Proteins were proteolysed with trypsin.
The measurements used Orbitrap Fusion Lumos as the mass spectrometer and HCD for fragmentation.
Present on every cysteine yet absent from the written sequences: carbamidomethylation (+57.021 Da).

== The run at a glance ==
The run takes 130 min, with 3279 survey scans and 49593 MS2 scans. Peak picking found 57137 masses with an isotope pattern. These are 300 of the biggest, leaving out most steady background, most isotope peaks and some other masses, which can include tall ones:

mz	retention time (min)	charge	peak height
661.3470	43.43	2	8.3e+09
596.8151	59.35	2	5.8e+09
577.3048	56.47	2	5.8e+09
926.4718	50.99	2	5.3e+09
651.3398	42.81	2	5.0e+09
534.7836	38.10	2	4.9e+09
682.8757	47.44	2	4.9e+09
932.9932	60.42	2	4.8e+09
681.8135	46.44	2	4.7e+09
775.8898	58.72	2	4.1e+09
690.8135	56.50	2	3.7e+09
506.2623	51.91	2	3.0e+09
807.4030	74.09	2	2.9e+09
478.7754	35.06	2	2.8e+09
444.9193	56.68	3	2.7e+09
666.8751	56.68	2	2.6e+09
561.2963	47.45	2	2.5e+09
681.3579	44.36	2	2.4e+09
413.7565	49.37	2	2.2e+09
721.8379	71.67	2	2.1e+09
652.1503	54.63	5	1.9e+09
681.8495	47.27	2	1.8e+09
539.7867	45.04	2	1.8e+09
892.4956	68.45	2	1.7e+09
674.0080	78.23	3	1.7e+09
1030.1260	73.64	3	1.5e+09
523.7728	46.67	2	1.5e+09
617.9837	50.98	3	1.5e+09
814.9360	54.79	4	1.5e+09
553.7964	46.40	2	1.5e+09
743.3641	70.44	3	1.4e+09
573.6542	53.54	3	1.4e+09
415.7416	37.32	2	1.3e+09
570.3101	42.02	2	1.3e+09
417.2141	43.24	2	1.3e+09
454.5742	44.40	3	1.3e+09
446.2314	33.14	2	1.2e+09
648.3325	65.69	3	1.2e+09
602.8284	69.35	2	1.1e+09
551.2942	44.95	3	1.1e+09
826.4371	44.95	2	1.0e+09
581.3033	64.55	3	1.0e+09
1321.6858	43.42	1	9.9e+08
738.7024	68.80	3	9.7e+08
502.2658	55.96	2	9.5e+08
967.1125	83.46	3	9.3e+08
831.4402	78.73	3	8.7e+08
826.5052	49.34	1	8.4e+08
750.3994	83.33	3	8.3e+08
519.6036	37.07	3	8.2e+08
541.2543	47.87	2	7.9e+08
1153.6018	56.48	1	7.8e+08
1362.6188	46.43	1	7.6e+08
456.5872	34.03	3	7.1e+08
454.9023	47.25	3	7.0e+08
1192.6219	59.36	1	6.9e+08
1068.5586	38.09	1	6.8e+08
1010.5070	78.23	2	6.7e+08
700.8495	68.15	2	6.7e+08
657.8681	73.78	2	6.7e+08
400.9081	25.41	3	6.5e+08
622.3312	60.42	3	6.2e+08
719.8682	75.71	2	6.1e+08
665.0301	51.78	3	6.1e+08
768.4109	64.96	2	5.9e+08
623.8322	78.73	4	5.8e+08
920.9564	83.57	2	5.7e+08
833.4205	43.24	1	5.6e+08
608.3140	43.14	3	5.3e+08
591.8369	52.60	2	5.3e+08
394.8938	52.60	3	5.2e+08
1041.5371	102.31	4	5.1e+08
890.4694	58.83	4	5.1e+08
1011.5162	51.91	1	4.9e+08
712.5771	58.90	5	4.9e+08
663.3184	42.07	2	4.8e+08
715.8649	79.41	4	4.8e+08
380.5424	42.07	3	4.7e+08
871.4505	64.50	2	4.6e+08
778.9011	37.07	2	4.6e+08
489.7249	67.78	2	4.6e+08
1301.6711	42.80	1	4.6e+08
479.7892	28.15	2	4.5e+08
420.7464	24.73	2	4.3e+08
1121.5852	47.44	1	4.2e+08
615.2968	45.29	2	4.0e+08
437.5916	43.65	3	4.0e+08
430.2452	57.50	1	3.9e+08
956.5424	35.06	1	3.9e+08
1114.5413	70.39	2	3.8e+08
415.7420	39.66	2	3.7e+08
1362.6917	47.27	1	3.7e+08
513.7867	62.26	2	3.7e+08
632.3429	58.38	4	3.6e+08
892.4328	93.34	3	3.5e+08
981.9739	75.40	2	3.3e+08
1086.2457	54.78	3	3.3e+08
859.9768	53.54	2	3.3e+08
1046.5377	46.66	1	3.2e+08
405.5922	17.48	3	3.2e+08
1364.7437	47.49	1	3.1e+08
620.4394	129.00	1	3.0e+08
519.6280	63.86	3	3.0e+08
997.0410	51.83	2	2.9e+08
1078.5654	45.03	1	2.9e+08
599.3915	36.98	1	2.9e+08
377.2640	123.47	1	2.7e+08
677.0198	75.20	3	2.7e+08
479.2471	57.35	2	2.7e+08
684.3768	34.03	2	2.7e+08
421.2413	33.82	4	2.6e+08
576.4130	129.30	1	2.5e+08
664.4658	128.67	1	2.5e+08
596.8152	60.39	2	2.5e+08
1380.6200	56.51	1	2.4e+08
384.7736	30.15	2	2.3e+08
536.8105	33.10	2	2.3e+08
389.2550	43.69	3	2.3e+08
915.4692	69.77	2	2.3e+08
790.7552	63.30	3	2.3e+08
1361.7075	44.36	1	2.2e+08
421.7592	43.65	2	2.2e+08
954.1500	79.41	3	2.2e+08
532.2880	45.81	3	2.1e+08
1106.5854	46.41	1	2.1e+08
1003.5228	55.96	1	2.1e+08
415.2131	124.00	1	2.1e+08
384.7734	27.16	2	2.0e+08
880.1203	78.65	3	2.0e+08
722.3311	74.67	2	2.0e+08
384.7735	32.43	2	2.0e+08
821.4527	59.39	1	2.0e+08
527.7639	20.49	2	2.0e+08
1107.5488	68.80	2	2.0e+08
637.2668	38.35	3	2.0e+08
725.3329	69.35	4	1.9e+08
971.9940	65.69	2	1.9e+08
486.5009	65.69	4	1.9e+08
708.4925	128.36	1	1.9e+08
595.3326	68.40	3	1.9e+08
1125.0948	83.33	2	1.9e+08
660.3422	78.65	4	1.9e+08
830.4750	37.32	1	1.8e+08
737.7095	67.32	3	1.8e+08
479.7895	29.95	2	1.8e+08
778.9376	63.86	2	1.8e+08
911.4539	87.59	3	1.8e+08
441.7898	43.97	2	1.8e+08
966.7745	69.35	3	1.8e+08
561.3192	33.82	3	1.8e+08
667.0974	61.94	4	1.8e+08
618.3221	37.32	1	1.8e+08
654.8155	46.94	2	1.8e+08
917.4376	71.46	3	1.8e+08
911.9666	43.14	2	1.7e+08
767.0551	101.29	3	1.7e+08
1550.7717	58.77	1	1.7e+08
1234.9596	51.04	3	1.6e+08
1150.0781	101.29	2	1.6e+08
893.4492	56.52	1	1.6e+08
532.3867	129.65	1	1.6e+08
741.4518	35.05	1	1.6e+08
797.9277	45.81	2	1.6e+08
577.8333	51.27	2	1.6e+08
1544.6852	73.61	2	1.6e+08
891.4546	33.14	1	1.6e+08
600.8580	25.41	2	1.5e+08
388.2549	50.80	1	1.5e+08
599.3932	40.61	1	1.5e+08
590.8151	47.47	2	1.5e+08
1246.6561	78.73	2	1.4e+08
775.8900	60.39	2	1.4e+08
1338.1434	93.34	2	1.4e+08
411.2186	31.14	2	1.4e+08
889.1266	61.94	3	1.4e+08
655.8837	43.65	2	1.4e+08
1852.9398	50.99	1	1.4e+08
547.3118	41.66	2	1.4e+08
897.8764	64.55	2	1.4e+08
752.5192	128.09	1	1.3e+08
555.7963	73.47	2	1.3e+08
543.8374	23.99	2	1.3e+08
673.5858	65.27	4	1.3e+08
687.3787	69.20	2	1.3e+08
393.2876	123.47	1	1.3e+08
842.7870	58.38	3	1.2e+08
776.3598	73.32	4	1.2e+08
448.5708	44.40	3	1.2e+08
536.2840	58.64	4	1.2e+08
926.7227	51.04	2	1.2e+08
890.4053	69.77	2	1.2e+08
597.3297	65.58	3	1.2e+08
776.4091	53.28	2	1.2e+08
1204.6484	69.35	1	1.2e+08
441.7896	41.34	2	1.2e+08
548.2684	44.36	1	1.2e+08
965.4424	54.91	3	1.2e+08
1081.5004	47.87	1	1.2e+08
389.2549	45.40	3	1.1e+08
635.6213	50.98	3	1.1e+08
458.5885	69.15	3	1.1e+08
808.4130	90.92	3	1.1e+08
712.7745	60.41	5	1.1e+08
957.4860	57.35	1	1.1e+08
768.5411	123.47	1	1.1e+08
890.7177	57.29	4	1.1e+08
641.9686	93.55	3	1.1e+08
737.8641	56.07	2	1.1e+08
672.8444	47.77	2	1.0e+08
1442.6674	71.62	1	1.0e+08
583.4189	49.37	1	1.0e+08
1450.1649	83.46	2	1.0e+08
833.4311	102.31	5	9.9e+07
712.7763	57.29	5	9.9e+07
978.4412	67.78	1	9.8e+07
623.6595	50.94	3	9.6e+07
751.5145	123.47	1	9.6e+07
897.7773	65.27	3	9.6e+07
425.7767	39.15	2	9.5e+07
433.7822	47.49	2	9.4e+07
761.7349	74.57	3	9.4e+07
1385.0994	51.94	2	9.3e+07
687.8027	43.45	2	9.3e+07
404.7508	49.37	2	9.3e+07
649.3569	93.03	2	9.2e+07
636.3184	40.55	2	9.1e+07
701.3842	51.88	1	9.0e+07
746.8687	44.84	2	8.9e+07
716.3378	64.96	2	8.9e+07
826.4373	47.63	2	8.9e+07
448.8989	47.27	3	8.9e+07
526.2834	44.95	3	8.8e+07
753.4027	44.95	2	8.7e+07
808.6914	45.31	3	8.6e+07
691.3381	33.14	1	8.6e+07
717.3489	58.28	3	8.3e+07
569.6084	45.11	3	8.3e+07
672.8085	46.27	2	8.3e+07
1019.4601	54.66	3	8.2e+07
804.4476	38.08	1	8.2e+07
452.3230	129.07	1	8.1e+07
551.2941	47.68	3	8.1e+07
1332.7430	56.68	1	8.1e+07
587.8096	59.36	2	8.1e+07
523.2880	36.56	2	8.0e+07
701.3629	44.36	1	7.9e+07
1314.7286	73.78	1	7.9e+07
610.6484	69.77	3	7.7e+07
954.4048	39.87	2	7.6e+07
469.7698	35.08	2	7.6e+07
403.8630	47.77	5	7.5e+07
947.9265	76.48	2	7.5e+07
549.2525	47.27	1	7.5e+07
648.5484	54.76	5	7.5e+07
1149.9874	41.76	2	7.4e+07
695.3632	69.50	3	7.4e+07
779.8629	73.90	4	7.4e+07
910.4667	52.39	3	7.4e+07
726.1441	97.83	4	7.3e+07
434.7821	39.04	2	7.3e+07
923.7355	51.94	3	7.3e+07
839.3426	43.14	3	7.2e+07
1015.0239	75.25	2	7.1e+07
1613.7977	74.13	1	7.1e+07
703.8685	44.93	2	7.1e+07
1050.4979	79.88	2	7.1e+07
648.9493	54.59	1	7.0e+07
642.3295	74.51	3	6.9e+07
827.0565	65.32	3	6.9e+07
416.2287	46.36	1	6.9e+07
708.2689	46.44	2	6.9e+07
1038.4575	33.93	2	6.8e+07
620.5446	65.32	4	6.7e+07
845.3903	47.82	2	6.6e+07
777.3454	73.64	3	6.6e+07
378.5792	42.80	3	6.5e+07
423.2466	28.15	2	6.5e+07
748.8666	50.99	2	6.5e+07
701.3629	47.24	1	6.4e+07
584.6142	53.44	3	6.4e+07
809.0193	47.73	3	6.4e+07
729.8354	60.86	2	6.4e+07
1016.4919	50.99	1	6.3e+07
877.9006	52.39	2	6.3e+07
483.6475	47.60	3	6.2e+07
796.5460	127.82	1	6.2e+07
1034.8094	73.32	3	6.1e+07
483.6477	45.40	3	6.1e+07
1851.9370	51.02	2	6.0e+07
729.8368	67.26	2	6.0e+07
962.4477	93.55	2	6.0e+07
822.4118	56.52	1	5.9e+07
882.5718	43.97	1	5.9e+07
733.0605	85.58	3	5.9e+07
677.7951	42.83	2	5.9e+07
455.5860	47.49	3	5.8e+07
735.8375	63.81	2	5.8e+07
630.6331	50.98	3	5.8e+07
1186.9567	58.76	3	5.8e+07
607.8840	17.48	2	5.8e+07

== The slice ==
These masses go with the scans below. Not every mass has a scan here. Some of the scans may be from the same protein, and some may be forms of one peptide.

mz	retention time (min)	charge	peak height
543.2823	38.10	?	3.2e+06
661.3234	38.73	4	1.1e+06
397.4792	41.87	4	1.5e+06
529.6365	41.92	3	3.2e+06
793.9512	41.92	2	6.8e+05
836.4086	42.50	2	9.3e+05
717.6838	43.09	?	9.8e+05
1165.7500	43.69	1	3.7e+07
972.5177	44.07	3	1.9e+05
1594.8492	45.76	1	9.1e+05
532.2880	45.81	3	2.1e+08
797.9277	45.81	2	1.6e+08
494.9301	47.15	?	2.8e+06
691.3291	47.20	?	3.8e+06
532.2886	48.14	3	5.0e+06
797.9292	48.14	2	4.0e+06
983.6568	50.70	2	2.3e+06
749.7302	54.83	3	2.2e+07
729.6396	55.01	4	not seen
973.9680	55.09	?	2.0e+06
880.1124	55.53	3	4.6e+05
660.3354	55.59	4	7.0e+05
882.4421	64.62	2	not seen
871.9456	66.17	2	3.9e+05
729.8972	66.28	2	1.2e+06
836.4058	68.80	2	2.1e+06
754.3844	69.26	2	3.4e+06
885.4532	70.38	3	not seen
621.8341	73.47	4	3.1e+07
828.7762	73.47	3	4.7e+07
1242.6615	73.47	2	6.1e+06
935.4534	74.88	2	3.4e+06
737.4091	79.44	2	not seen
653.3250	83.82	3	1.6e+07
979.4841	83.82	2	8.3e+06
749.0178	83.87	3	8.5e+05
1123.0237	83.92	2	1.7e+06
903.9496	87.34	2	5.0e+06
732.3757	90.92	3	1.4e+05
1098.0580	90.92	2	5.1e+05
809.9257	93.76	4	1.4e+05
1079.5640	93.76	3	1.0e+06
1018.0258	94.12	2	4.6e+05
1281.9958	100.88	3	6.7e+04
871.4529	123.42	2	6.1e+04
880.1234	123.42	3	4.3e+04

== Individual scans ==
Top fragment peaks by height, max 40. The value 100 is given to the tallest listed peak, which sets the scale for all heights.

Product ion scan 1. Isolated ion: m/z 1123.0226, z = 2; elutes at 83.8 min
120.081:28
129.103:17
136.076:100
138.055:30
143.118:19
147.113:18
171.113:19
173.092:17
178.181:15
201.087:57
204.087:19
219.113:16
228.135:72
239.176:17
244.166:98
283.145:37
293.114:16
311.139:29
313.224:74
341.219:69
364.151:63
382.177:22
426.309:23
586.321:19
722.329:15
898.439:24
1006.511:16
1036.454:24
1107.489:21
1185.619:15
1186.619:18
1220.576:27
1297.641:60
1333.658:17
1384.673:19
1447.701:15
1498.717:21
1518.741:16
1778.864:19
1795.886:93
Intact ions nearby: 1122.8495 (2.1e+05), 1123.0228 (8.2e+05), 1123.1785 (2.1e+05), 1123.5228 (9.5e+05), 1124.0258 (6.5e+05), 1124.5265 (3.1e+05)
Candidate: AEYFAADYESAEQALNEVPK, 85%
Fragment ions:
147.113	y1
244.166	y2
586.321	y5
1185.619	y11
201.087	b2
364.151	b3
129.103	y1-H2O
1297.641	y12-NH3
173.092	a2
382.177	internal-YFA
120.081	imm. F
136.076	imm. Y
1186.619	y11+i

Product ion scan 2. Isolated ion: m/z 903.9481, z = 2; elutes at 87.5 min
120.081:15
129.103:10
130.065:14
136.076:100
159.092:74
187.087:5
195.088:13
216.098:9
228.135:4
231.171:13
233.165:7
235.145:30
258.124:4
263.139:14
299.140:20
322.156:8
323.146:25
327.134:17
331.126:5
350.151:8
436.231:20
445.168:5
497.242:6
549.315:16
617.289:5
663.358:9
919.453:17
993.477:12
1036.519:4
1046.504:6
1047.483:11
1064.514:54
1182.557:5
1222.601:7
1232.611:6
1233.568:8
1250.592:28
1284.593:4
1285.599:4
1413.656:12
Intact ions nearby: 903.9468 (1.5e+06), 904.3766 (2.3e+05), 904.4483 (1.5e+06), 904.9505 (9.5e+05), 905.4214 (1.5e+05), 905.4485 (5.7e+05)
Candidate: GHQILNTNDAWYYVL, 99%
Fragment ions:
231.171	y2
195.088	b2
323.146	b3
436.231	b4
549.315	b5
663.358	b6
993.477	b9
497.242	b9^2
1064.514	b10
1250.592	b11
1413.656	b12
1046.504	b10-H2O
1047.483	b10-NH3
1233.568	b11-NH3
617.289	b11-NH3^2
1036.519	a10
1222.601	a11
216.098	internal-NT
228.135	internal-LN
235.145	internal-YV-CO
258.124	internal-AW
263.139	internal-YV
299.140	internal-YY-CO
322.156	internal-WY-CO
327.134	internal-YY
331.126	internal-TND
350.151	internal-WY
445.168	internal-NTND
136.076	imm. Y
159.092	imm. W

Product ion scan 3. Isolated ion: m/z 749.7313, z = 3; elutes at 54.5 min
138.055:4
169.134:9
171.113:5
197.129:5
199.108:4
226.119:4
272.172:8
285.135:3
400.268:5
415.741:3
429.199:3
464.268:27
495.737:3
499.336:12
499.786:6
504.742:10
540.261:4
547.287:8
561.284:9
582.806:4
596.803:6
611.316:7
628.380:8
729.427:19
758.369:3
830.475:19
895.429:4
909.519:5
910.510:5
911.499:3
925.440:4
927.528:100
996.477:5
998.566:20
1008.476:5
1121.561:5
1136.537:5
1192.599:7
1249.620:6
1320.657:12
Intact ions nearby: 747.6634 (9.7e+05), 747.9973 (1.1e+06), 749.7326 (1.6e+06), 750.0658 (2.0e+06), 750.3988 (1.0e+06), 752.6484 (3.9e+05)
Candidate: GAPVTHKGDESGLAPTTEVKPR, 99%
Fragment ions:
272.172	y2
400.268	y3
499.336	y4
628.380	y5
729.427	y6
830.475	y7
415.741	y7^2
927.528	y8
464.268	y8^2
998.566	y9
499.786	y9^2
226.119	b3
540.261	b11^2
1136.537	b12
1249.620	b13
1320.657	b14
909.519	y8-H2O
910.510	y8-NH3
169.134	internal-PV-CO
171.113	internal-GL
197.129	internal-PV
199.108	internal-PT
429.199	internal-PTTE

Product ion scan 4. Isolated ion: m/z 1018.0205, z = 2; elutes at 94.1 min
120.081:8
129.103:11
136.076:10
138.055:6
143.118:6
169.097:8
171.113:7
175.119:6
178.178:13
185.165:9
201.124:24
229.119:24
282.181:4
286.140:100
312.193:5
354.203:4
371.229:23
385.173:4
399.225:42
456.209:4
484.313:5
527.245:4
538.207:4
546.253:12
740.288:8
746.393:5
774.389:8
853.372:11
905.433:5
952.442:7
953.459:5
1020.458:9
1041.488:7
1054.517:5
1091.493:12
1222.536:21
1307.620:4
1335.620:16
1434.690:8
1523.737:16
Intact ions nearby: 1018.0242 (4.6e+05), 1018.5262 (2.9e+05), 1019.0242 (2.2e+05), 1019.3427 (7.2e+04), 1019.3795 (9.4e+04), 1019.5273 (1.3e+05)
Candidate: DIGLIPAINSPGHMDAMLVA, 80%
Fragment ions:
1041.488	y10
1523.737	y15
229.119	b2
286.140	b3
399.225	b4
171.113	y2-H2O
201.124	a2
371.229	a4
169.097	internal-PA
282.181	internal-IPA
538.207	internal-PGHMD

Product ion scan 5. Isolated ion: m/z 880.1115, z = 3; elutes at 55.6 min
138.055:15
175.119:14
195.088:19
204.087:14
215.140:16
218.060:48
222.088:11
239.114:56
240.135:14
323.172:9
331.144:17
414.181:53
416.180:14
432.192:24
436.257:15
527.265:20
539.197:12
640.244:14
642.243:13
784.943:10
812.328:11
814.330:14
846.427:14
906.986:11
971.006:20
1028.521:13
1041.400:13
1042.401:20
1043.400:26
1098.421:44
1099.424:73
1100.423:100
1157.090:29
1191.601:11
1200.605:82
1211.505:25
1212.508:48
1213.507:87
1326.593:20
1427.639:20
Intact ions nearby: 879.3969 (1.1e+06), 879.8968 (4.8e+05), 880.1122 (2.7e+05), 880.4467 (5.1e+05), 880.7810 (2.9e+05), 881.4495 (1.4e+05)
Candidate: THSGSLDENEVAANVETRPELITR, 90%
Fragment ions:
175.119	y1
784.943	y14^2
971.006	y17^2
1028.521	y18^2
1157.090	y21^2
1200.605	y22^2
846.427	y23^3
239.114	b2
414.181	b8^2
1191.601	y22-H2O^2

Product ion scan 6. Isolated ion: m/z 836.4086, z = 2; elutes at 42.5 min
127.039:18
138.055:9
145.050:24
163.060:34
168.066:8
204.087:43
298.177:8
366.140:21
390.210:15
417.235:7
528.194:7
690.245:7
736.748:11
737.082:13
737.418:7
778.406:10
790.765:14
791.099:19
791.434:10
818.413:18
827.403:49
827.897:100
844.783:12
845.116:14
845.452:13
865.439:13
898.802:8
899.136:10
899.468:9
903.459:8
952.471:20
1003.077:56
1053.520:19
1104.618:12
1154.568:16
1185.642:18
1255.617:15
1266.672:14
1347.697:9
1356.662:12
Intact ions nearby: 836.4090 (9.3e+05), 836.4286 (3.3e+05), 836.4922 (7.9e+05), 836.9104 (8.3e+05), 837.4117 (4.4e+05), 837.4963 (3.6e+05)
Candidate: QADKYYPNEGYPVK, 50%
Fragment ions:
903.459	y8
827.403	parent-H2O^2
827.897	parent-NH3^2

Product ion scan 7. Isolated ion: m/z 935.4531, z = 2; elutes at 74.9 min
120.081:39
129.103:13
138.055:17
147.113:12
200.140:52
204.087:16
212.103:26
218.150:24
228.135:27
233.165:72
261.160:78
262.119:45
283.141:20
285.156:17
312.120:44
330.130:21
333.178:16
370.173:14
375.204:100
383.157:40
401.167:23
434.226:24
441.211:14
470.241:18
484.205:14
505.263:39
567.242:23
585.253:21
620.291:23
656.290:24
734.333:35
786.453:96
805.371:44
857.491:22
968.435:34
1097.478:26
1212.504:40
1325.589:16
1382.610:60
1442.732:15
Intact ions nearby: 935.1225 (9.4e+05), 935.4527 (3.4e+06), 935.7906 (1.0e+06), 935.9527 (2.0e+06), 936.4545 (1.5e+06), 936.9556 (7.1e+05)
Candidate: IFNIGLDEYANDATDAK, 99%
Fragment ions:
147.113	y1
218.150	y2
333.178	y3
434.226	y4
505.263	y5
620.291	y6
734.333	y7
805.371	y8
968.435	y9
1097.478	y10
1212.504	y11
1325.589	y12
1382.610	y13
261.160	b2
375.204	b3
129.103	y1-H2O
200.140	y2-H2O
233.165	a2
228.135	internal-NI
262.119	internal-FN
285.156	internal-NIG
120.081	imm. F

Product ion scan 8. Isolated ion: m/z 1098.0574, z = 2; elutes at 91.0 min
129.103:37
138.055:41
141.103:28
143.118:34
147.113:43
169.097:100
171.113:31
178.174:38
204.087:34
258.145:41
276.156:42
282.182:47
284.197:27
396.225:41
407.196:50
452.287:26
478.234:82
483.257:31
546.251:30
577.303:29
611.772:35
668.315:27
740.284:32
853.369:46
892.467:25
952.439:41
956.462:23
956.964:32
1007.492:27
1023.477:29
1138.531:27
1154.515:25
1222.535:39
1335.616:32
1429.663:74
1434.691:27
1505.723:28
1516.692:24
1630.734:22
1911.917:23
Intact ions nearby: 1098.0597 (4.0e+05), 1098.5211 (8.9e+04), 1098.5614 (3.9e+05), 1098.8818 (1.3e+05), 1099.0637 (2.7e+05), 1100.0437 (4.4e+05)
Candidate: GLIPAINSPGHMDAMLVAMEK, 99%
Fragment ions:
147.113	y1
276.156	y2
407.196	y3
478.234	y4
577.303	y5
892.467	y8
1007.492	y9
1138.531	y10
1429.663	y13
1516.692	y14
1630.734	y15
1911.917	y18
956.462	y18^2
171.113	b2
284.197	b3
452.287	b5
1505.723	b15
129.103	y1-H2O
258.145	y2-H2O
143.118	a2
141.103	internal-PA-CO
169.097	internal-PA
282.182	internal-IPA
396.225	internal-PAIN
483.257	internal-PAINS
956.964	y18^2+i

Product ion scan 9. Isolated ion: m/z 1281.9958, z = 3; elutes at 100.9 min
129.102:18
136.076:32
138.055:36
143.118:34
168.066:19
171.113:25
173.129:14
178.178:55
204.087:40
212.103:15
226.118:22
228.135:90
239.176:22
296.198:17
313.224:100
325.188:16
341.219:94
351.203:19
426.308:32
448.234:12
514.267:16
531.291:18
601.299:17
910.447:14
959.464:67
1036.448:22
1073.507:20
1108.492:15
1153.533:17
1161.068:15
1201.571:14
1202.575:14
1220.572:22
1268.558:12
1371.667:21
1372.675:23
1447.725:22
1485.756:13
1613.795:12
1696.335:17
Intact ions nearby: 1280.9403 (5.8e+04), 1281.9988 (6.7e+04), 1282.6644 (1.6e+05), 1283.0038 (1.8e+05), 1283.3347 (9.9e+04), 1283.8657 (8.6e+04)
Candidate: GIGLIPTVNSPGHMDAILNAMKELGIQNPNFSYFGK, 90%
Fragment ions:
351.203	y3
514.267	y4
601.299	y5
959.464	y8
1073.507	y9
1201.571	y10
1371.667	y12
1613.795	y14
171.113	b2
228.135	b3
341.219	b4
129.102	y1-H2O
143.118	a2
313.224	a4
212.103	internal-NP
136.076	imm. Y
1202.575	y10+i
1372.675	y12+i

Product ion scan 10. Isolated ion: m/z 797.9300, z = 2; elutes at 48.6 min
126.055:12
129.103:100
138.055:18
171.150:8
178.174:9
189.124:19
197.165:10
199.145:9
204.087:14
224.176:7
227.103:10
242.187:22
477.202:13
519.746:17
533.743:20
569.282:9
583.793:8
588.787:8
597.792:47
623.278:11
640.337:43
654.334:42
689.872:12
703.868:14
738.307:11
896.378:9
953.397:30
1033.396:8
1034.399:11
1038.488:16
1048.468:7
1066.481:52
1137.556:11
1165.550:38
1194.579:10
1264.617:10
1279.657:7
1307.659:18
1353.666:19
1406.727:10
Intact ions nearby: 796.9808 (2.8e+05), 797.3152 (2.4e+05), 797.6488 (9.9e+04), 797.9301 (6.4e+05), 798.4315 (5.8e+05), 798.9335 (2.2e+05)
Candidate: KLPETGTHDSAGLVVA, 90%
Fragment ions:
189.124	y2
1353.666	y14
242.187	b2
1137.556	b11
569.282	b11^2
1194.579	b12
597.792	b12^2
1307.659	b13
654.334	b13^2
1406.727	b14
703.868	b14^2
224.176	b2-H2O
588.787	b12-H2O^2
623.278	internal-PETGTH

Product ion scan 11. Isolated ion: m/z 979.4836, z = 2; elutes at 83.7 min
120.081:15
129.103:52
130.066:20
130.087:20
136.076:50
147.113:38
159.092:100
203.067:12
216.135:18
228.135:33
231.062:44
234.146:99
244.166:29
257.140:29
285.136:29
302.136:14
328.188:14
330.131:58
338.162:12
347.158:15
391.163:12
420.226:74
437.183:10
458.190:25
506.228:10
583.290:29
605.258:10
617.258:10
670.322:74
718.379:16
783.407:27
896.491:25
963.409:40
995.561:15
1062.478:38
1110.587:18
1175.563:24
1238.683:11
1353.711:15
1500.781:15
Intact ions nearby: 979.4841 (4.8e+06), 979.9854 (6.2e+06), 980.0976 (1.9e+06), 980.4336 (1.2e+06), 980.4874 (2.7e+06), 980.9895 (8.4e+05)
Candidate: DDVQFDKDVLISYWSK, 99%
Fragment ions:
147.113	y1
234.146	y2
420.226	y3
583.290	y4
670.322	y5
783.407	y6
896.491	y7
995.561	y8
1110.587	y9
1238.683	y10
1353.711	y11
1500.781	y12
231.062	b2
330.131	b3
458.190	b4
605.258	b5
963.409	b8
1062.478	b9
1175.563	b10
129.103	y1-H2O
130.087	y1-NH3
216.135	y2-H2O
203.067	a2
302.136	a3
228.135	internal-VQ
328.188	internal-DVL
391.163	internal-QFD
437.183	internal-SYW
506.228	internal-FDKD
120.081	imm. F
136.076	imm. Y
159.092	imm. W

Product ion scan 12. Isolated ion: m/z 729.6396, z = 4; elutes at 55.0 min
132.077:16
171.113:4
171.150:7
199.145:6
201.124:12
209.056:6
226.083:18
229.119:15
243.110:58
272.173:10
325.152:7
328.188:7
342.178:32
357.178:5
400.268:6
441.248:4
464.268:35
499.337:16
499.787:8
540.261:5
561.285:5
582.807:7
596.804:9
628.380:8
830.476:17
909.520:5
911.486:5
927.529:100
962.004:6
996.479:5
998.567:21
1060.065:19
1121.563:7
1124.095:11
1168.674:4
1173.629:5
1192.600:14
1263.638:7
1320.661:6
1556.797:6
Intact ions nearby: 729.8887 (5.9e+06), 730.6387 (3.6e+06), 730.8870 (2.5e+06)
Relative to scan 3, this peptide measures about 668.36 Da heavier. Recurring here: that scan's y3, y4, y5, y7, y8, y8^2, y9 and y9^2.
Candidate: NQVVEVGAPVTHKGDESGLAPTTEVKPR, 99%
Fragment ions:
272.173	y2
400.268	y3
499.337	y4
628.380	y5
830.476	y7
927.529	y8
464.268	y8^2
998.567	y9
499.787	y9^2
1168.674	y11
1556.797	y15
911.486	y17^2
962.004	y18^2
1060.065	y20^2
1124.095	y22^2
1173.629	y23^2
243.110	b2
342.178	b3
441.248	b4
909.520	y8-H2O
226.083	b2-NH3
325.152	b3-NH3
171.113	internal-GL
171.150	internal-VV-CO
199.145	internal-VV
201.124	internal-VT
229.119	internal-VE
328.188	internal-VVE
357.178	internal-EVGA

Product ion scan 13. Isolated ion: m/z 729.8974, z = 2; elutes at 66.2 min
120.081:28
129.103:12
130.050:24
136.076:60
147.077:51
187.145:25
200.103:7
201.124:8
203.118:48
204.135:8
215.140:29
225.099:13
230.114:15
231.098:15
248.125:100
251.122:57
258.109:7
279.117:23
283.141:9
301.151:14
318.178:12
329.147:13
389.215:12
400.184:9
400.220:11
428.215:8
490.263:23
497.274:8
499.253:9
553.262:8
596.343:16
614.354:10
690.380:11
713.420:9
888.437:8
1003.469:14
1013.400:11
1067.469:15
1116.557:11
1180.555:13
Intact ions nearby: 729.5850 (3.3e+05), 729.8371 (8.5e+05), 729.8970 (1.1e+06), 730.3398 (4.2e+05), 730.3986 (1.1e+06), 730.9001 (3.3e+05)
Candidate: TLVNSVVAQEAVTQ, 90%
Fragment ions:
147.077	y1
248.125	y2
215.140	b2
614.354	b6
713.420	b7
130.050	y1-NH3
230.114	y2-H2O
231.098	y2-NH3
400.220	y4-H2O
497.274	b5-H2O
596.343	b6-H2O
187.145	a2
283.141	internal-VNS-H2O
301.151	internal-VNS
329.147	internal-AQE
400.184	internal-AQEA
428.215	internal-VAQE

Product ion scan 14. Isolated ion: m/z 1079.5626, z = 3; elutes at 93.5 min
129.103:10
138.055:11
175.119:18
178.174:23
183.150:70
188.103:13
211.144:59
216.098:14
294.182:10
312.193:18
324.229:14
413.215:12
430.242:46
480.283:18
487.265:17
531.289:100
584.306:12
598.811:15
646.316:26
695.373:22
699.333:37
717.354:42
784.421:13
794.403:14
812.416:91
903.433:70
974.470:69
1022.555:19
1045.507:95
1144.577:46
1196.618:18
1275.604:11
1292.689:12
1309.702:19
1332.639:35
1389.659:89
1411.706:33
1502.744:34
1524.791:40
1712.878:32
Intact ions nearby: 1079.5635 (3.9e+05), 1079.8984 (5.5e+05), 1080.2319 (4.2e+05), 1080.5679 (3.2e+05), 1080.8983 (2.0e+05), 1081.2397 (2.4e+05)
Candidate: NTPITSVPKTEGADIPIIGGMVAAWADTPSAR, 99%
Fragment ions:
175.119	y1
430.242	y4
531.289	y5
646.316	y6
717.354	y7
903.433	y8
974.470	y9
1045.507	y10
1144.577	y11
1332.639	y13
1389.659	y14
1502.744	y15
1712.878	y17
216.098	b2
1411.706	b14
1524.791	b15
413.215	y4-NH3
695.373	b7-H2O
1022.555	b10-NH3
188.103	a2
183.150	internal-PI-CO
211.144	internal-PI
294.182	internal-TPI-H2O
312.193	internal-TPI
324.229	internal-IPI
584.306	internal-PKTEGA

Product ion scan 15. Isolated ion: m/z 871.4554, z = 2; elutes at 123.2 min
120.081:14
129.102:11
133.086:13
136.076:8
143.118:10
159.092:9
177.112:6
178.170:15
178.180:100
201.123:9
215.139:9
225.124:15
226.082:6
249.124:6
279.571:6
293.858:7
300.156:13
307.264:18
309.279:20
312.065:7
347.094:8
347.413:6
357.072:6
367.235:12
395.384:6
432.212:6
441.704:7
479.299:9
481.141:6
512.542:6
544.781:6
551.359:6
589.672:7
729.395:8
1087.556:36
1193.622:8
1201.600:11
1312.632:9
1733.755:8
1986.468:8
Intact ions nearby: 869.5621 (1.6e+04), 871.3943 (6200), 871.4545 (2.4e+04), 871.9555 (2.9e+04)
Candidate: ELGIQNPNFSYFGKK, 90%
Fragment ions:
479.299	y4
729.395	y6
1087.556	y9
1201.600	y10
300.156	b3
129.102	y1-H2O
1312.632	y11-NH3
225.124	b2-H2O
215.139	a2
120.081	imm. F
136.076	imm. Y

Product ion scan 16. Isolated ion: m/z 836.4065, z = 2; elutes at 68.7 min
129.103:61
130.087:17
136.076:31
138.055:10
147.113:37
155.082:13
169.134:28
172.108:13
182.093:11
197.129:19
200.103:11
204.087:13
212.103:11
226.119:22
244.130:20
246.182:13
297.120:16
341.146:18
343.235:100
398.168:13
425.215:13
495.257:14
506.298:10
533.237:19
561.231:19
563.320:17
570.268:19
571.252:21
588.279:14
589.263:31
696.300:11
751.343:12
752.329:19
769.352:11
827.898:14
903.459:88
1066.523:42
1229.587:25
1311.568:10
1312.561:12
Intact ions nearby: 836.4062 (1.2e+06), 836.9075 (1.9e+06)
Candidate: QADKYYPNEGYPVK, 99%
Fragment ions:
147.113	y1
246.182	y2
343.235	y3
506.298	y4
563.320	y5
903.459	y8
1066.523	y9
1229.587	y10
200.103	b2
769.352	b6
129.103	y1-H2O
130.087	y1-NH3
182.093	b2-H2O
297.120	b3-H2O
425.215	b4-H2O
588.279	b5-H2O
589.263	b5-NH3
751.343	b6-H2O
752.329	b6-NH3
1311.568	b11-H2O
1312.561	b11-NH3
172.108	a2
827.898	parent-NH3^2
169.134	internal-PV-CO
197.129	internal-PV
212.103	internal-PN
244.130	internal-DK
341.146	internal-PNE
398.168	internal-PNEG
561.231	internal-PNEGY
136.076	imm. Y

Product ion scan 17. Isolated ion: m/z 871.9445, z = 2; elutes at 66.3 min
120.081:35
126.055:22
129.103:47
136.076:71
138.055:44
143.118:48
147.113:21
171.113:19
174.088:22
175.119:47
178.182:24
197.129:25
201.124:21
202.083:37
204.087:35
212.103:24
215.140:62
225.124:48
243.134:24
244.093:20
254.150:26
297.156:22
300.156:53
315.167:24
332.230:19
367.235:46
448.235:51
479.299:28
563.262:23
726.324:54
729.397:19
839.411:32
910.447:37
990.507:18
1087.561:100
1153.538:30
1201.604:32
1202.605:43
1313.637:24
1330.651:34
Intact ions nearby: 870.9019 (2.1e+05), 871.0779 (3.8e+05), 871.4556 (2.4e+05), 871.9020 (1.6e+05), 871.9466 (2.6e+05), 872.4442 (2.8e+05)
Against scan 15, the neutral mass is about 0.98 Da heavier. The peaks in common include that scan's b3, y4, y6 and y9.
Candidate: ELGIQN[+0.9840]PNFSYFGKK, 60% or ELGIQ[+0.9840]NPNFSYFGKK, 35%
Fragment ions for the first candidate:
147.113	y1
332.230	y3
479.299	y4
729.397	y6
990.507	y8
1087.561	y9
1330.651	y11
243.134	b2
300.156	b3
129.103	y1-H2O
225.124	b2-H2O
215.140	a2
143.118	internal-LG-CO
171.113	internal-LG
212.103	internal-PN
244.093	internal-QN[+0.9840]
120.081	imm. F
136.076	imm. Y

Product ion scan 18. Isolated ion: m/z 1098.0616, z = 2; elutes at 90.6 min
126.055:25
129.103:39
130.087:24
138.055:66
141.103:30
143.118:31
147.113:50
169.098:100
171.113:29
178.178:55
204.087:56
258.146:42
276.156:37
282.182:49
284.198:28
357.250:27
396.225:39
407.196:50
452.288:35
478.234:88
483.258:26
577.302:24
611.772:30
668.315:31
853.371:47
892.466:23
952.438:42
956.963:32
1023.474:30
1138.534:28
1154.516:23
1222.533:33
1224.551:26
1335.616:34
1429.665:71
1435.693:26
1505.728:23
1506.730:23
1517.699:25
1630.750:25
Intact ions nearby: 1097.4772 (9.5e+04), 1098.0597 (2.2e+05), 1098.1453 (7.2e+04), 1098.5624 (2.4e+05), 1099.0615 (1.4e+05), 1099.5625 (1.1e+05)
Same precursor as scan 8 and at about the same time. The peaks in common include that scan's y2, y3, y4, y5, y8, y10, y13 and y15.
Candidate: GLIPAINSPGHMDAMLVAMEK, 99%
Fragment ions:
147.113	y1
276.156	y2
407.196	y3
478.234	y4
577.302	y5
892.466	y8
1138.534	y10
1429.665	y13
1630.750	y15
171.113	b2
284.198	b3
452.288	b5
1505.728	b15
129.103	y1-H2O
130.087	y1-NH3
258.146	y2-H2O
143.118	a2
282.182	internal-IPA
396.225	internal-PAIN
483.258	internal-PAINS
1506.730	b15+i

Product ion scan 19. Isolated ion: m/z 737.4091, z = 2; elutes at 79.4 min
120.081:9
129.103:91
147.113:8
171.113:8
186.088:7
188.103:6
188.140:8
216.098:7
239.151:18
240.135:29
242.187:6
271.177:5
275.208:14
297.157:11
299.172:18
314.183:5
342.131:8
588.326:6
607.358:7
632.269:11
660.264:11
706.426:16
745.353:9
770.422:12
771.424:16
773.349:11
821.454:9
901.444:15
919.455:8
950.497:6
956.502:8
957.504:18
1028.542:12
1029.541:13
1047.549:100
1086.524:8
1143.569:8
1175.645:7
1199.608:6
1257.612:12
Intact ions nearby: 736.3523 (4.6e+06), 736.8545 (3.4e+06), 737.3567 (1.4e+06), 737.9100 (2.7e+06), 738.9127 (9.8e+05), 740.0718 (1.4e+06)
Candidate: LGQKPEDGGGFLKK, 99%
Fragment ions:
147.113	y1
275.208	y2
706.426	y7
821.454	y8
950.497	y9
1047.549	y10
1175.645	y11
588.326	y11^2
171.113	b2
299.172	b3
1086.524	b11
1199.608	b12
129.103	y1-H2O
1029.541	y10-H2O
271.177	a3
314.183	internal-GQK
342.131	internal-PED
120.081	imm. F

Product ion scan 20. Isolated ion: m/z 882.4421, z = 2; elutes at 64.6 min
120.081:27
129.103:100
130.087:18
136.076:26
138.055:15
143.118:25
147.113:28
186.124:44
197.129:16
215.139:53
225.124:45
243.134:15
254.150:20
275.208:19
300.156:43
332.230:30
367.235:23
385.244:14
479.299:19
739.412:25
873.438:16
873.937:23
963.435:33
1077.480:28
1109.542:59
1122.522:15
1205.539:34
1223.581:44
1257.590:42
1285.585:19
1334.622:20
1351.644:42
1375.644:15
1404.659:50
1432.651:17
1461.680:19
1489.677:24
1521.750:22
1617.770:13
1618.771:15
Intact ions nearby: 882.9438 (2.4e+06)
Candidate: no peptide assigned

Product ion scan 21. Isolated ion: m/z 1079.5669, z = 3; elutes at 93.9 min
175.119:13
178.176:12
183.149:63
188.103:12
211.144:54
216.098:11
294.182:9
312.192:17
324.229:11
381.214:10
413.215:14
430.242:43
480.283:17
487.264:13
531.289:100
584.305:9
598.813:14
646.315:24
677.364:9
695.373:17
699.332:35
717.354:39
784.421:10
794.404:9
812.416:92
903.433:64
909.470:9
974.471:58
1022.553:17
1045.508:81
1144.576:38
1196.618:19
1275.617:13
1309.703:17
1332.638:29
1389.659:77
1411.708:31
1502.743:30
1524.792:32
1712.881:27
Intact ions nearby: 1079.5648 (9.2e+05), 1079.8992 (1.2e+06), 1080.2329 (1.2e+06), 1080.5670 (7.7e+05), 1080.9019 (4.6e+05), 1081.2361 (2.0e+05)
The same precursor as scan 14 and at about the same time. The peaks in common include scan 14's y8, y9, y10, y11, y13, y14, y15 and y17.
Candidate: NTPITSVPKTEGADIPIIGGMVAAWADTPSAR, 99%
Fragment ions:
175.119	y1
430.242	y4
531.289	y5
646.315	y6
717.354	y7
903.433	y8
974.471	y9
1045.508	y10
1144.576	y11
1275.617	y12
1332.638	y13
1389.659	y14
1502.743	y15
1712.881	y17
216.098	b2
1411.708	b14
1524.792	b15
413.215	y4-NH3
695.373	b7-H2O
1022.553	b10-NH3
188.103	a2
183.149	internal-PI-CO
211.144	internal-PI
294.182	internal-TPI-H2O
312.192	internal-TPI
324.229	internal-IPI
584.305	internal-PKTEGA

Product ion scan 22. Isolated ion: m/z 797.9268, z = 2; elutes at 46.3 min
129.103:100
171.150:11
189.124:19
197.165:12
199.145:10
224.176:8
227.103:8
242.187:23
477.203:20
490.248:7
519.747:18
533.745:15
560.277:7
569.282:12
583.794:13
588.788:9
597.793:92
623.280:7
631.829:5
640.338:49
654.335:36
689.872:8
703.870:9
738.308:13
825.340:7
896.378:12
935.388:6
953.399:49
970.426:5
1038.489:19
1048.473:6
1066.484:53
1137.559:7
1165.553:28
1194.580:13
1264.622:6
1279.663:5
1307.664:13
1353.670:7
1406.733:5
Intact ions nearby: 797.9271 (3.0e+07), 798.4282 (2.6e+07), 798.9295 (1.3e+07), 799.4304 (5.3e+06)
Same precursor as scan 10, but 2 min earlier. Recurring here: that scan's b12, b12^2, b13, b13^2, b14, b14^2, y2 and y14.
Candidate: KLPETGTHDSAGLVVA, 90%
Fragment ions:
189.124	y2
1353.670	y14
242.187	b2
490.248	b9^2
1137.559	b11
569.282	b11^2
1194.580	b12
597.793	b12^2
1307.664	b13
654.335	b13^2
1406.733	b14
703.870	b14^2
224.176	b2-H2O
560.277	b11-H2O^2
588.788	b12-H2O^2
1279.663	a13
623.280	internal-PETGTH

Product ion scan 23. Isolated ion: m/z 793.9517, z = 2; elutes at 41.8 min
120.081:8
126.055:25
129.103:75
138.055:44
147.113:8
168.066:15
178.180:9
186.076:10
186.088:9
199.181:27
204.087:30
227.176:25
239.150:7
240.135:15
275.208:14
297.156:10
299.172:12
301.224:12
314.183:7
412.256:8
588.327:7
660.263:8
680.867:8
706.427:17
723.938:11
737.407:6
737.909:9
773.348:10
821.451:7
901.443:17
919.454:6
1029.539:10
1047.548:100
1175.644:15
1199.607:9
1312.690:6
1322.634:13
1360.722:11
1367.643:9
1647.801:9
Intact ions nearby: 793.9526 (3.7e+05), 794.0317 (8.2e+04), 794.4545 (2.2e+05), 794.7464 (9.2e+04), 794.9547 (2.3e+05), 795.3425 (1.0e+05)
Compared with scan 19, this peptide measures about 113.09 Da heavier. Recurring here: that scan's y1, y2, y7, y8, y10, y11 and y11^2. Shifted by that mass: that scan's b3 to 412.256 (b4 here), b11 to 1199.607 (b12 here), b12 to 1312.690 (b13 here).
Candidate: ILGQKPEDGGGFLKK, 99%
Fragment ions:
147.113	y1
275.208	y2
706.427	y7
821.451	y8
1047.548	y10
1175.644	y11
588.327	y11^2
1360.722	y13
680.867	y13^2
737.407	y14^2
227.176	b2
412.256	b4
1199.607	b12
1312.690	b13
129.103	y1-H2O
1029.539	y10-H2O
199.181	a2
186.088	internal-GQ
299.172	internal-LGQ
314.183	internal-GQK
120.081	imm. F
737.909	y14^2+i

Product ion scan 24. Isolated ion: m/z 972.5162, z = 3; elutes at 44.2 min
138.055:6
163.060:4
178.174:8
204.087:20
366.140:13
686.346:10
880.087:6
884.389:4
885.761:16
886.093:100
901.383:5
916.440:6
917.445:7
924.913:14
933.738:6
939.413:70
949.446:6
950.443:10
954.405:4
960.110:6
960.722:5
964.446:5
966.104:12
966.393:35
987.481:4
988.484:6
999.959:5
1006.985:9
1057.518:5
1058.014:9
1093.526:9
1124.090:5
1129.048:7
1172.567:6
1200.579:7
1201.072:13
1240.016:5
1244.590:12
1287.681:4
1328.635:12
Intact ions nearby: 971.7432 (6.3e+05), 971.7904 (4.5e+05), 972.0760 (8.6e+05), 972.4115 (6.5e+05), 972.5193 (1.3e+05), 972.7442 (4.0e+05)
Candidate: NQVVEVGAPVTHKGDESGLAPTTEVKPR, 35%
Fragment ions:
1124.090	y22^2
1287.681	y25^2
1200.579	b24-NH3^2
1201.072	b24-NH3^2+i

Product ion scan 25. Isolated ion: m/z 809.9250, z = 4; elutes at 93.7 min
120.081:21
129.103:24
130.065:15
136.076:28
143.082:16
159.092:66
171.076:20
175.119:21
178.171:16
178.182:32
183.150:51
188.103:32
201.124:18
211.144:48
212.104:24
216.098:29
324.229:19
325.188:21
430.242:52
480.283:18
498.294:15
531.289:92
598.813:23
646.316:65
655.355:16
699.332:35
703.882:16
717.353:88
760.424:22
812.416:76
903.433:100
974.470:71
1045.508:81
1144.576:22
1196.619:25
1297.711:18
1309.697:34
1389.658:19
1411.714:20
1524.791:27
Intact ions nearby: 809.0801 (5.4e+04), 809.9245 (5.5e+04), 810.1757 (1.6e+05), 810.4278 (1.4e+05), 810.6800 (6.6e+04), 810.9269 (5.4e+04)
The same neutral mass as scan 14, at another charge and at about the same time. Shared peaks include that scan's y5, y6, y7, y8, y9, y10, y11 and y14.
Candidate: NTPITSVPKTEGADIPIIGGMVAAWADTPSAR, 90%
Fragment ions:
175.119	y1
430.242	y4
531.289	y5
646.316	y6
717.353	y7
903.433	y8
974.470	y9
1045.508	y10
1144.576	y11
1389.658	y14
216.098	b2
1411.714	b14
1524.791	b15
188.103	a2
143.082	internal-AA
183.150	internal-PI-CO
211.144	internal-PI
324.229	internal-IPI
498.294	internal-PITSV
159.092	imm. W

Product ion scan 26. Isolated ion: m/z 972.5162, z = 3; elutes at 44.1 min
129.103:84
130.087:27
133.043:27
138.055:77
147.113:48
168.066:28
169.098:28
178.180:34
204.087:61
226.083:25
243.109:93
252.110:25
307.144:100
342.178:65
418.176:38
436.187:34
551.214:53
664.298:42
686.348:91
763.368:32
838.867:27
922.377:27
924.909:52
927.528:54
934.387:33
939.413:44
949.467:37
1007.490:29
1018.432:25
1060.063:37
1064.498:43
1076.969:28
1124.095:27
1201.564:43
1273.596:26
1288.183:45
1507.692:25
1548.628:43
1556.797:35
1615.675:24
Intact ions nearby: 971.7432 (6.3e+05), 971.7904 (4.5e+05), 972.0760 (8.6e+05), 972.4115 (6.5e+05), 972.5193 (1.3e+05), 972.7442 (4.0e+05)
The same neutral mass as scan 12, in a different charge state, but 11 min earlier. Shared peaks include scan 12's b2, b3, y8, y15, y20^2 and y22^2.
Candidate: NQVVEVGAPVTHKGDESGLAPTTEVKPR, 60%
Fragment ions:
927.528	y8
1556.797	y15
1060.063	y20^2
1124.095	y22^2
243.109	b2
342.178	b3
226.083	b2-NH3

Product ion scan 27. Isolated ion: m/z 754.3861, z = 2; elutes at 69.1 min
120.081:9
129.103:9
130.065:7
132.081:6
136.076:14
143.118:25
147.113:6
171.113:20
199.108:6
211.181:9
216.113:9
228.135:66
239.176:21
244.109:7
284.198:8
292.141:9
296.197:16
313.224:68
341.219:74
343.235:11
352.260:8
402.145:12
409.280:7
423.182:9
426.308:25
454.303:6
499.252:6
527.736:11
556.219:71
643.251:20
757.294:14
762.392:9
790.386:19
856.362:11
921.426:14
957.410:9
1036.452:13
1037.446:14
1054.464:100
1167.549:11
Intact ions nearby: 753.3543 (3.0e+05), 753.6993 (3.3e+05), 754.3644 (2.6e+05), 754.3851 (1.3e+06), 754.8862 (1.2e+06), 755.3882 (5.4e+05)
Against scan 9, the neutral mass is about 2336.21 Da lighter. Recurring here: that scan's b2, b3 and b4.
Candidate: GIGLIPTVNSPGHMD, 99%
Fragment ions:
402.145	y3
556.219	y5
643.251	y6
757.294	y7
856.362	y8
957.410	y9
1054.464	y10
527.736	y10^2
1167.549	y11
171.113	b2
228.135	b3
341.219	b4
454.303	b5
1036.452	y10-H2O
1037.446	y10-NH3
143.118	a2
313.224	a4
426.308	a5
199.108	internal-PT
284.198	internal-IGL
292.141	internal-PGH
423.182	internal-PGHM
499.252	internal-PTVNS

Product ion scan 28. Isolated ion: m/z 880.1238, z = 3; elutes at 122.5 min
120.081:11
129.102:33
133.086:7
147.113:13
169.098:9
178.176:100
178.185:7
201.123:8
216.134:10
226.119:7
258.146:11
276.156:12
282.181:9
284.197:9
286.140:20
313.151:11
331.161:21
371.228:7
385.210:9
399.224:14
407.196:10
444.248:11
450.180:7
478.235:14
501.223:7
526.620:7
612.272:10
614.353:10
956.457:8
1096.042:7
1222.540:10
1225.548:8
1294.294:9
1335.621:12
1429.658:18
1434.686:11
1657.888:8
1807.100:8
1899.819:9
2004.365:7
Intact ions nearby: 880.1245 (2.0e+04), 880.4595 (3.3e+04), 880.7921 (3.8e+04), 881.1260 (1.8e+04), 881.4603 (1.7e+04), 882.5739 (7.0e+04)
Relative to scan 18, the neutral mass is about 443.24 Da heavier. Recurring here: scan 18's y1, y2, y3, y4 and y13. Moved by the same mass: scan 18's b2 to 614.353 (b6 here).
Candidate: SKDIGLIPAINSPGHMDAMLVAMEK, 90%
Fragment ions:
147.113	y1
276.156	y2
407.196	y3
478.235	y4
1429.658	y13
956.457	y18^2
216.134	b2
331.161	b3
444.248	b4
614.353	b6
129.102	y1-H2O
258.146	y2-H2O
313.151	b3-H2O
282.181	internal-IPA
284.197	internal-IGL
286.140	internal-DIG
399.224	internal-DIGL

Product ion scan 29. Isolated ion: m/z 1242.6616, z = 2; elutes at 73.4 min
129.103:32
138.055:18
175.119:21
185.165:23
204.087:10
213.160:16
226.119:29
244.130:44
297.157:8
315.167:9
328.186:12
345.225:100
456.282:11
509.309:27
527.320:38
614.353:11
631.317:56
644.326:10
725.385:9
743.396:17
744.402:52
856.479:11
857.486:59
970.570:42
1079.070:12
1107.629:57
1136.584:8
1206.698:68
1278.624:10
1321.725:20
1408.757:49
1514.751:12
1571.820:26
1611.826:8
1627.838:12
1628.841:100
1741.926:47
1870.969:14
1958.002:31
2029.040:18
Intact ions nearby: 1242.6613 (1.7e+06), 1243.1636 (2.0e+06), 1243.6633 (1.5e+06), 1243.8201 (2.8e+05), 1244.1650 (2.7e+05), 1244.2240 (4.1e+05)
Candidate: IVDKASELGYSDVHLLLGNDGLR, 99%
Fragment ions:
175.119	y1
345.225	y3
631.317	y6
744.402	y7
857.486	y8
970.570	y9
1107.629	y10
1206.698	y11
1321.725	y12
1408.757	y13
1571.820	y14
1628.841	y15
1741.926	y16
1870.969	y17
1958.002	y18
2029.040	y19
1079.070	y20^2
1136.584	y21^2
213.160	b2
328.186	b3
456.282	b4
527.320	b5
614.353	b6
743.396	b7
856.479	b8
1278.624	b12
1514.751	b14
1627.838	b15
1611.826	y15-NH3
509.309	b5-H2O
725.385	b7-H2O
185.165	a2
244.130	internal-DK
315.167	internal-DKA

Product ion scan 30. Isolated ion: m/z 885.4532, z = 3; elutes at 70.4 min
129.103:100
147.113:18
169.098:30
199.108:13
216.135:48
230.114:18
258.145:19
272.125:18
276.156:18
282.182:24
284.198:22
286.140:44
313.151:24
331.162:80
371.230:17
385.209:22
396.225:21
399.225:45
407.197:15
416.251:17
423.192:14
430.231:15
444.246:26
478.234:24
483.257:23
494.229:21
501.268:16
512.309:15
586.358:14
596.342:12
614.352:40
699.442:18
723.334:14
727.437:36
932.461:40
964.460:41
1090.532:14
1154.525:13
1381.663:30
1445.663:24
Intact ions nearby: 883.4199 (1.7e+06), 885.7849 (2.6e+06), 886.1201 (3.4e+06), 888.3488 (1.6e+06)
Against scan 28, the neutral mass is about 15.99 Da heavier. Recurring here: that scan's b2, b3, b4, b6, y1, y2, y3 and y4. Shifted by that mass, divided by the ion's charge: scan 28's y13 to 1445.663, y18^2 to 964.460.
Candidate: SKDIGLIPAINSPGHMDAM[+15.9949]LVAMEK, 60% or SKDIGLIPAINSPGHM[+15.9949]DAMLVAMEK, 35%
Fragment ions for the first candidate:
147.113	y1
276.156	y2
407.197	y3
478.234	y4
1154.525	y10
1445.663	y13
723.334	y13^2
964.460	y18^2
216.135	b2
331.162	b3
444.246	b4
501.268	b5
614.352	b6
727.437	b7
129.103	y1-H2O
258.145	y2-H2O
1090.532	y10-CH4SO
1381.663	y13-CH4SO
932.461	y18-CH4SO^2
199.108	b2-NH3
313.151	b3-H2O
483.257	b5-H2O
596.342	b6-H2O
416.251	a4
586.358	a6
699.442	a7
169.098	internal-PA
282.182	internal-IPA
284.198	internal-IGL
286.140	internal-DIG
396.225	internal-PAIN
399.225	internal-DIGL

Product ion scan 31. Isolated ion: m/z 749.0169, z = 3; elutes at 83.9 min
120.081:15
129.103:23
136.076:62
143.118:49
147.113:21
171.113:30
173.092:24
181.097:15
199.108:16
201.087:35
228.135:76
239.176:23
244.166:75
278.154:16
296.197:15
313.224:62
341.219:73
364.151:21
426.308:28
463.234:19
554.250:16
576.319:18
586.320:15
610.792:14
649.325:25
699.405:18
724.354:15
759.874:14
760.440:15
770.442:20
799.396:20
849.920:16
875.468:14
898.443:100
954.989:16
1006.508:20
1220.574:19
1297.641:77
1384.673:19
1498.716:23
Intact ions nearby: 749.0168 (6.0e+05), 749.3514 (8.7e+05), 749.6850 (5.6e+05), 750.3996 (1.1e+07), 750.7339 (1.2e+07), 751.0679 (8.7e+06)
The same neutral mass as scan 1, in a different charge state and at about the same time. The peaks in common include that scan's b2, b3, y1, y2 and y5.
Candidate: AEYFAADYESAEQALNEVPK, 90%
Fragment ions:
147.113	y1
244.166	y2
586.320	y5
699.405	y6
770.442	y7
201.087	b2
364.151	b3
129.103	y1-H2O
1297.641	y12-NH3
649.325	y12-NH3^2
173.092	a2
120.081	imm. F
136.076	imm. Y

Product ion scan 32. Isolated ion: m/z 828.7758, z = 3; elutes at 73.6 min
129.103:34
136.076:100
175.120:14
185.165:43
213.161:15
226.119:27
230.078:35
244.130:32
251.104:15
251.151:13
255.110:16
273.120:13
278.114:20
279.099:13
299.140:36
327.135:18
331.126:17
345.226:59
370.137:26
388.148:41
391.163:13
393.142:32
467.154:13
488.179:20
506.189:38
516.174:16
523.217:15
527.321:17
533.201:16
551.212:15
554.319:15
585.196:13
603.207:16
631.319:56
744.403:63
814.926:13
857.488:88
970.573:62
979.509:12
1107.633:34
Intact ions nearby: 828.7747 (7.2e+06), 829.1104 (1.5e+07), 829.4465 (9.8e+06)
Same neutral mass as scan 29, in a different charge state and at about the same time. Shared peaks include that scan's b5, y1, y3, y6, y7, y8, y9 and y10.
Candidate: IVDKASELGYSDVHLLLGNDGLR, 90%
Fragment ions:
175.120	y1
345.226	y3
631.319	y6
744.403	y7
857.488	y8
970.573	y9
1107.633	y10
554.319	y10^2
814.926	y15^2
979.509	y18^2
213.161	b2
527.321	b5
185.165	a2
230.078	internal-ND
244.130	internal-DK
251.104	internal-YS
251.151	internal-HL
136.076	imm. Y

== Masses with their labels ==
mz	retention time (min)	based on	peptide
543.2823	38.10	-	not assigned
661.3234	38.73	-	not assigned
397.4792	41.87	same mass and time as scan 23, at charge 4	ILGQKPEDGGGFLKK
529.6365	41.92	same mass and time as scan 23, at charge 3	ILGQKPEDGGGFLKK
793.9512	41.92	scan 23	ILGQKPEDGGGFLKK
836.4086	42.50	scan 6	QADKYYPNEGYPVK (uncertain)
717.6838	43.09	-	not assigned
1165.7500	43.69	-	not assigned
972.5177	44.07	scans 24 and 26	NQVVEVGAPVTHKGDESGLAPTTEVKPR (uncertain)
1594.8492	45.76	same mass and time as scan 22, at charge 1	KLPETGTHDSAGLVVA
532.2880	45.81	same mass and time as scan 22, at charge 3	KLPETGTHDSAGLVVA
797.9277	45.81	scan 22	KLPETGTHDSAGLVVA
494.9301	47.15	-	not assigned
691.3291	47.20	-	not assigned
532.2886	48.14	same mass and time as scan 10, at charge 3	KLPETGTHDSAGLVVA
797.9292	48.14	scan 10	KLPETGTHDSAGLVVA
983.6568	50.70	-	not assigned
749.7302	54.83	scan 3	GAPVTHKGDESGLAPTTEVKPR
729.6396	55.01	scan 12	NQVVEVGAPVTHKGDESGLAPTTEVKPR
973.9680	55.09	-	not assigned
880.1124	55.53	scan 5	THSGSLDENEVAANVETRPELITR
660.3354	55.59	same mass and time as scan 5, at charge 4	THSGSLDENEVAANVETRPELITR
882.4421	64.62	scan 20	not assigned
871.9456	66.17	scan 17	ELGIQN[+0.9840]PNFSYFGKK (site uncertain)
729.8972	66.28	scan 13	TLVNSVVAQEAVTQ
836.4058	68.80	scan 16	QADKYYPNEGYPVK
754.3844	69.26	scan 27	GIGLIPTVNSPGHMD
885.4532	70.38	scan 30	SKDIGLIPAINSPGHMDAM[+15.9949]LVAMEK (site uncertain)
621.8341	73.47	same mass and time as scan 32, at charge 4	IVDKASELGYSDVHLLLGNDGLR
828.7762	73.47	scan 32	IVDKASELGYSDVHLLLGNDGLR
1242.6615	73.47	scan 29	IVDKASELGYSDVHLLLGNDGLR
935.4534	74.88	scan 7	IFNIGLDEYANDATDAK
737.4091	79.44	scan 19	LGQKPEDGGGFLKK
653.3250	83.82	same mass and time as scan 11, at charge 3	DDVQFDKDVLISYWSK
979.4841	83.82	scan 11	DDVQFDKDVLISYWSK
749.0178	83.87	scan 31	AEYFAADYESAEQALNEVPK
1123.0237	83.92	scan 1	AEYFAADYESAEQALNEVPK
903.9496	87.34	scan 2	GHQILNTNDAWYYVL
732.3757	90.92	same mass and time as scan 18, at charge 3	GLIPAINSPGHMDAMLVAMEK
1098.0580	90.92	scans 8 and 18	GLIPAINSPGHMDAMLVAMEK
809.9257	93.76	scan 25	NTPITSVPKTEGADIPIIGGMVAAWADTPSAR
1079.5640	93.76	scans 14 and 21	NTPITSVPKTEGADIPIIGGMVAAWADTPSAR
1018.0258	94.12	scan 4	DIGLIPAINSPGHMDAMLVA (uncertain)
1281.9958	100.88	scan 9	GIGLIPTVNSPGHMDAILNAMKELGIQNPNFSYFGK
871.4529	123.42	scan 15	ELGIQNPNFSYFGKK
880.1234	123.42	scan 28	SKDIGLIPAINSPGHMDAMLVAMEK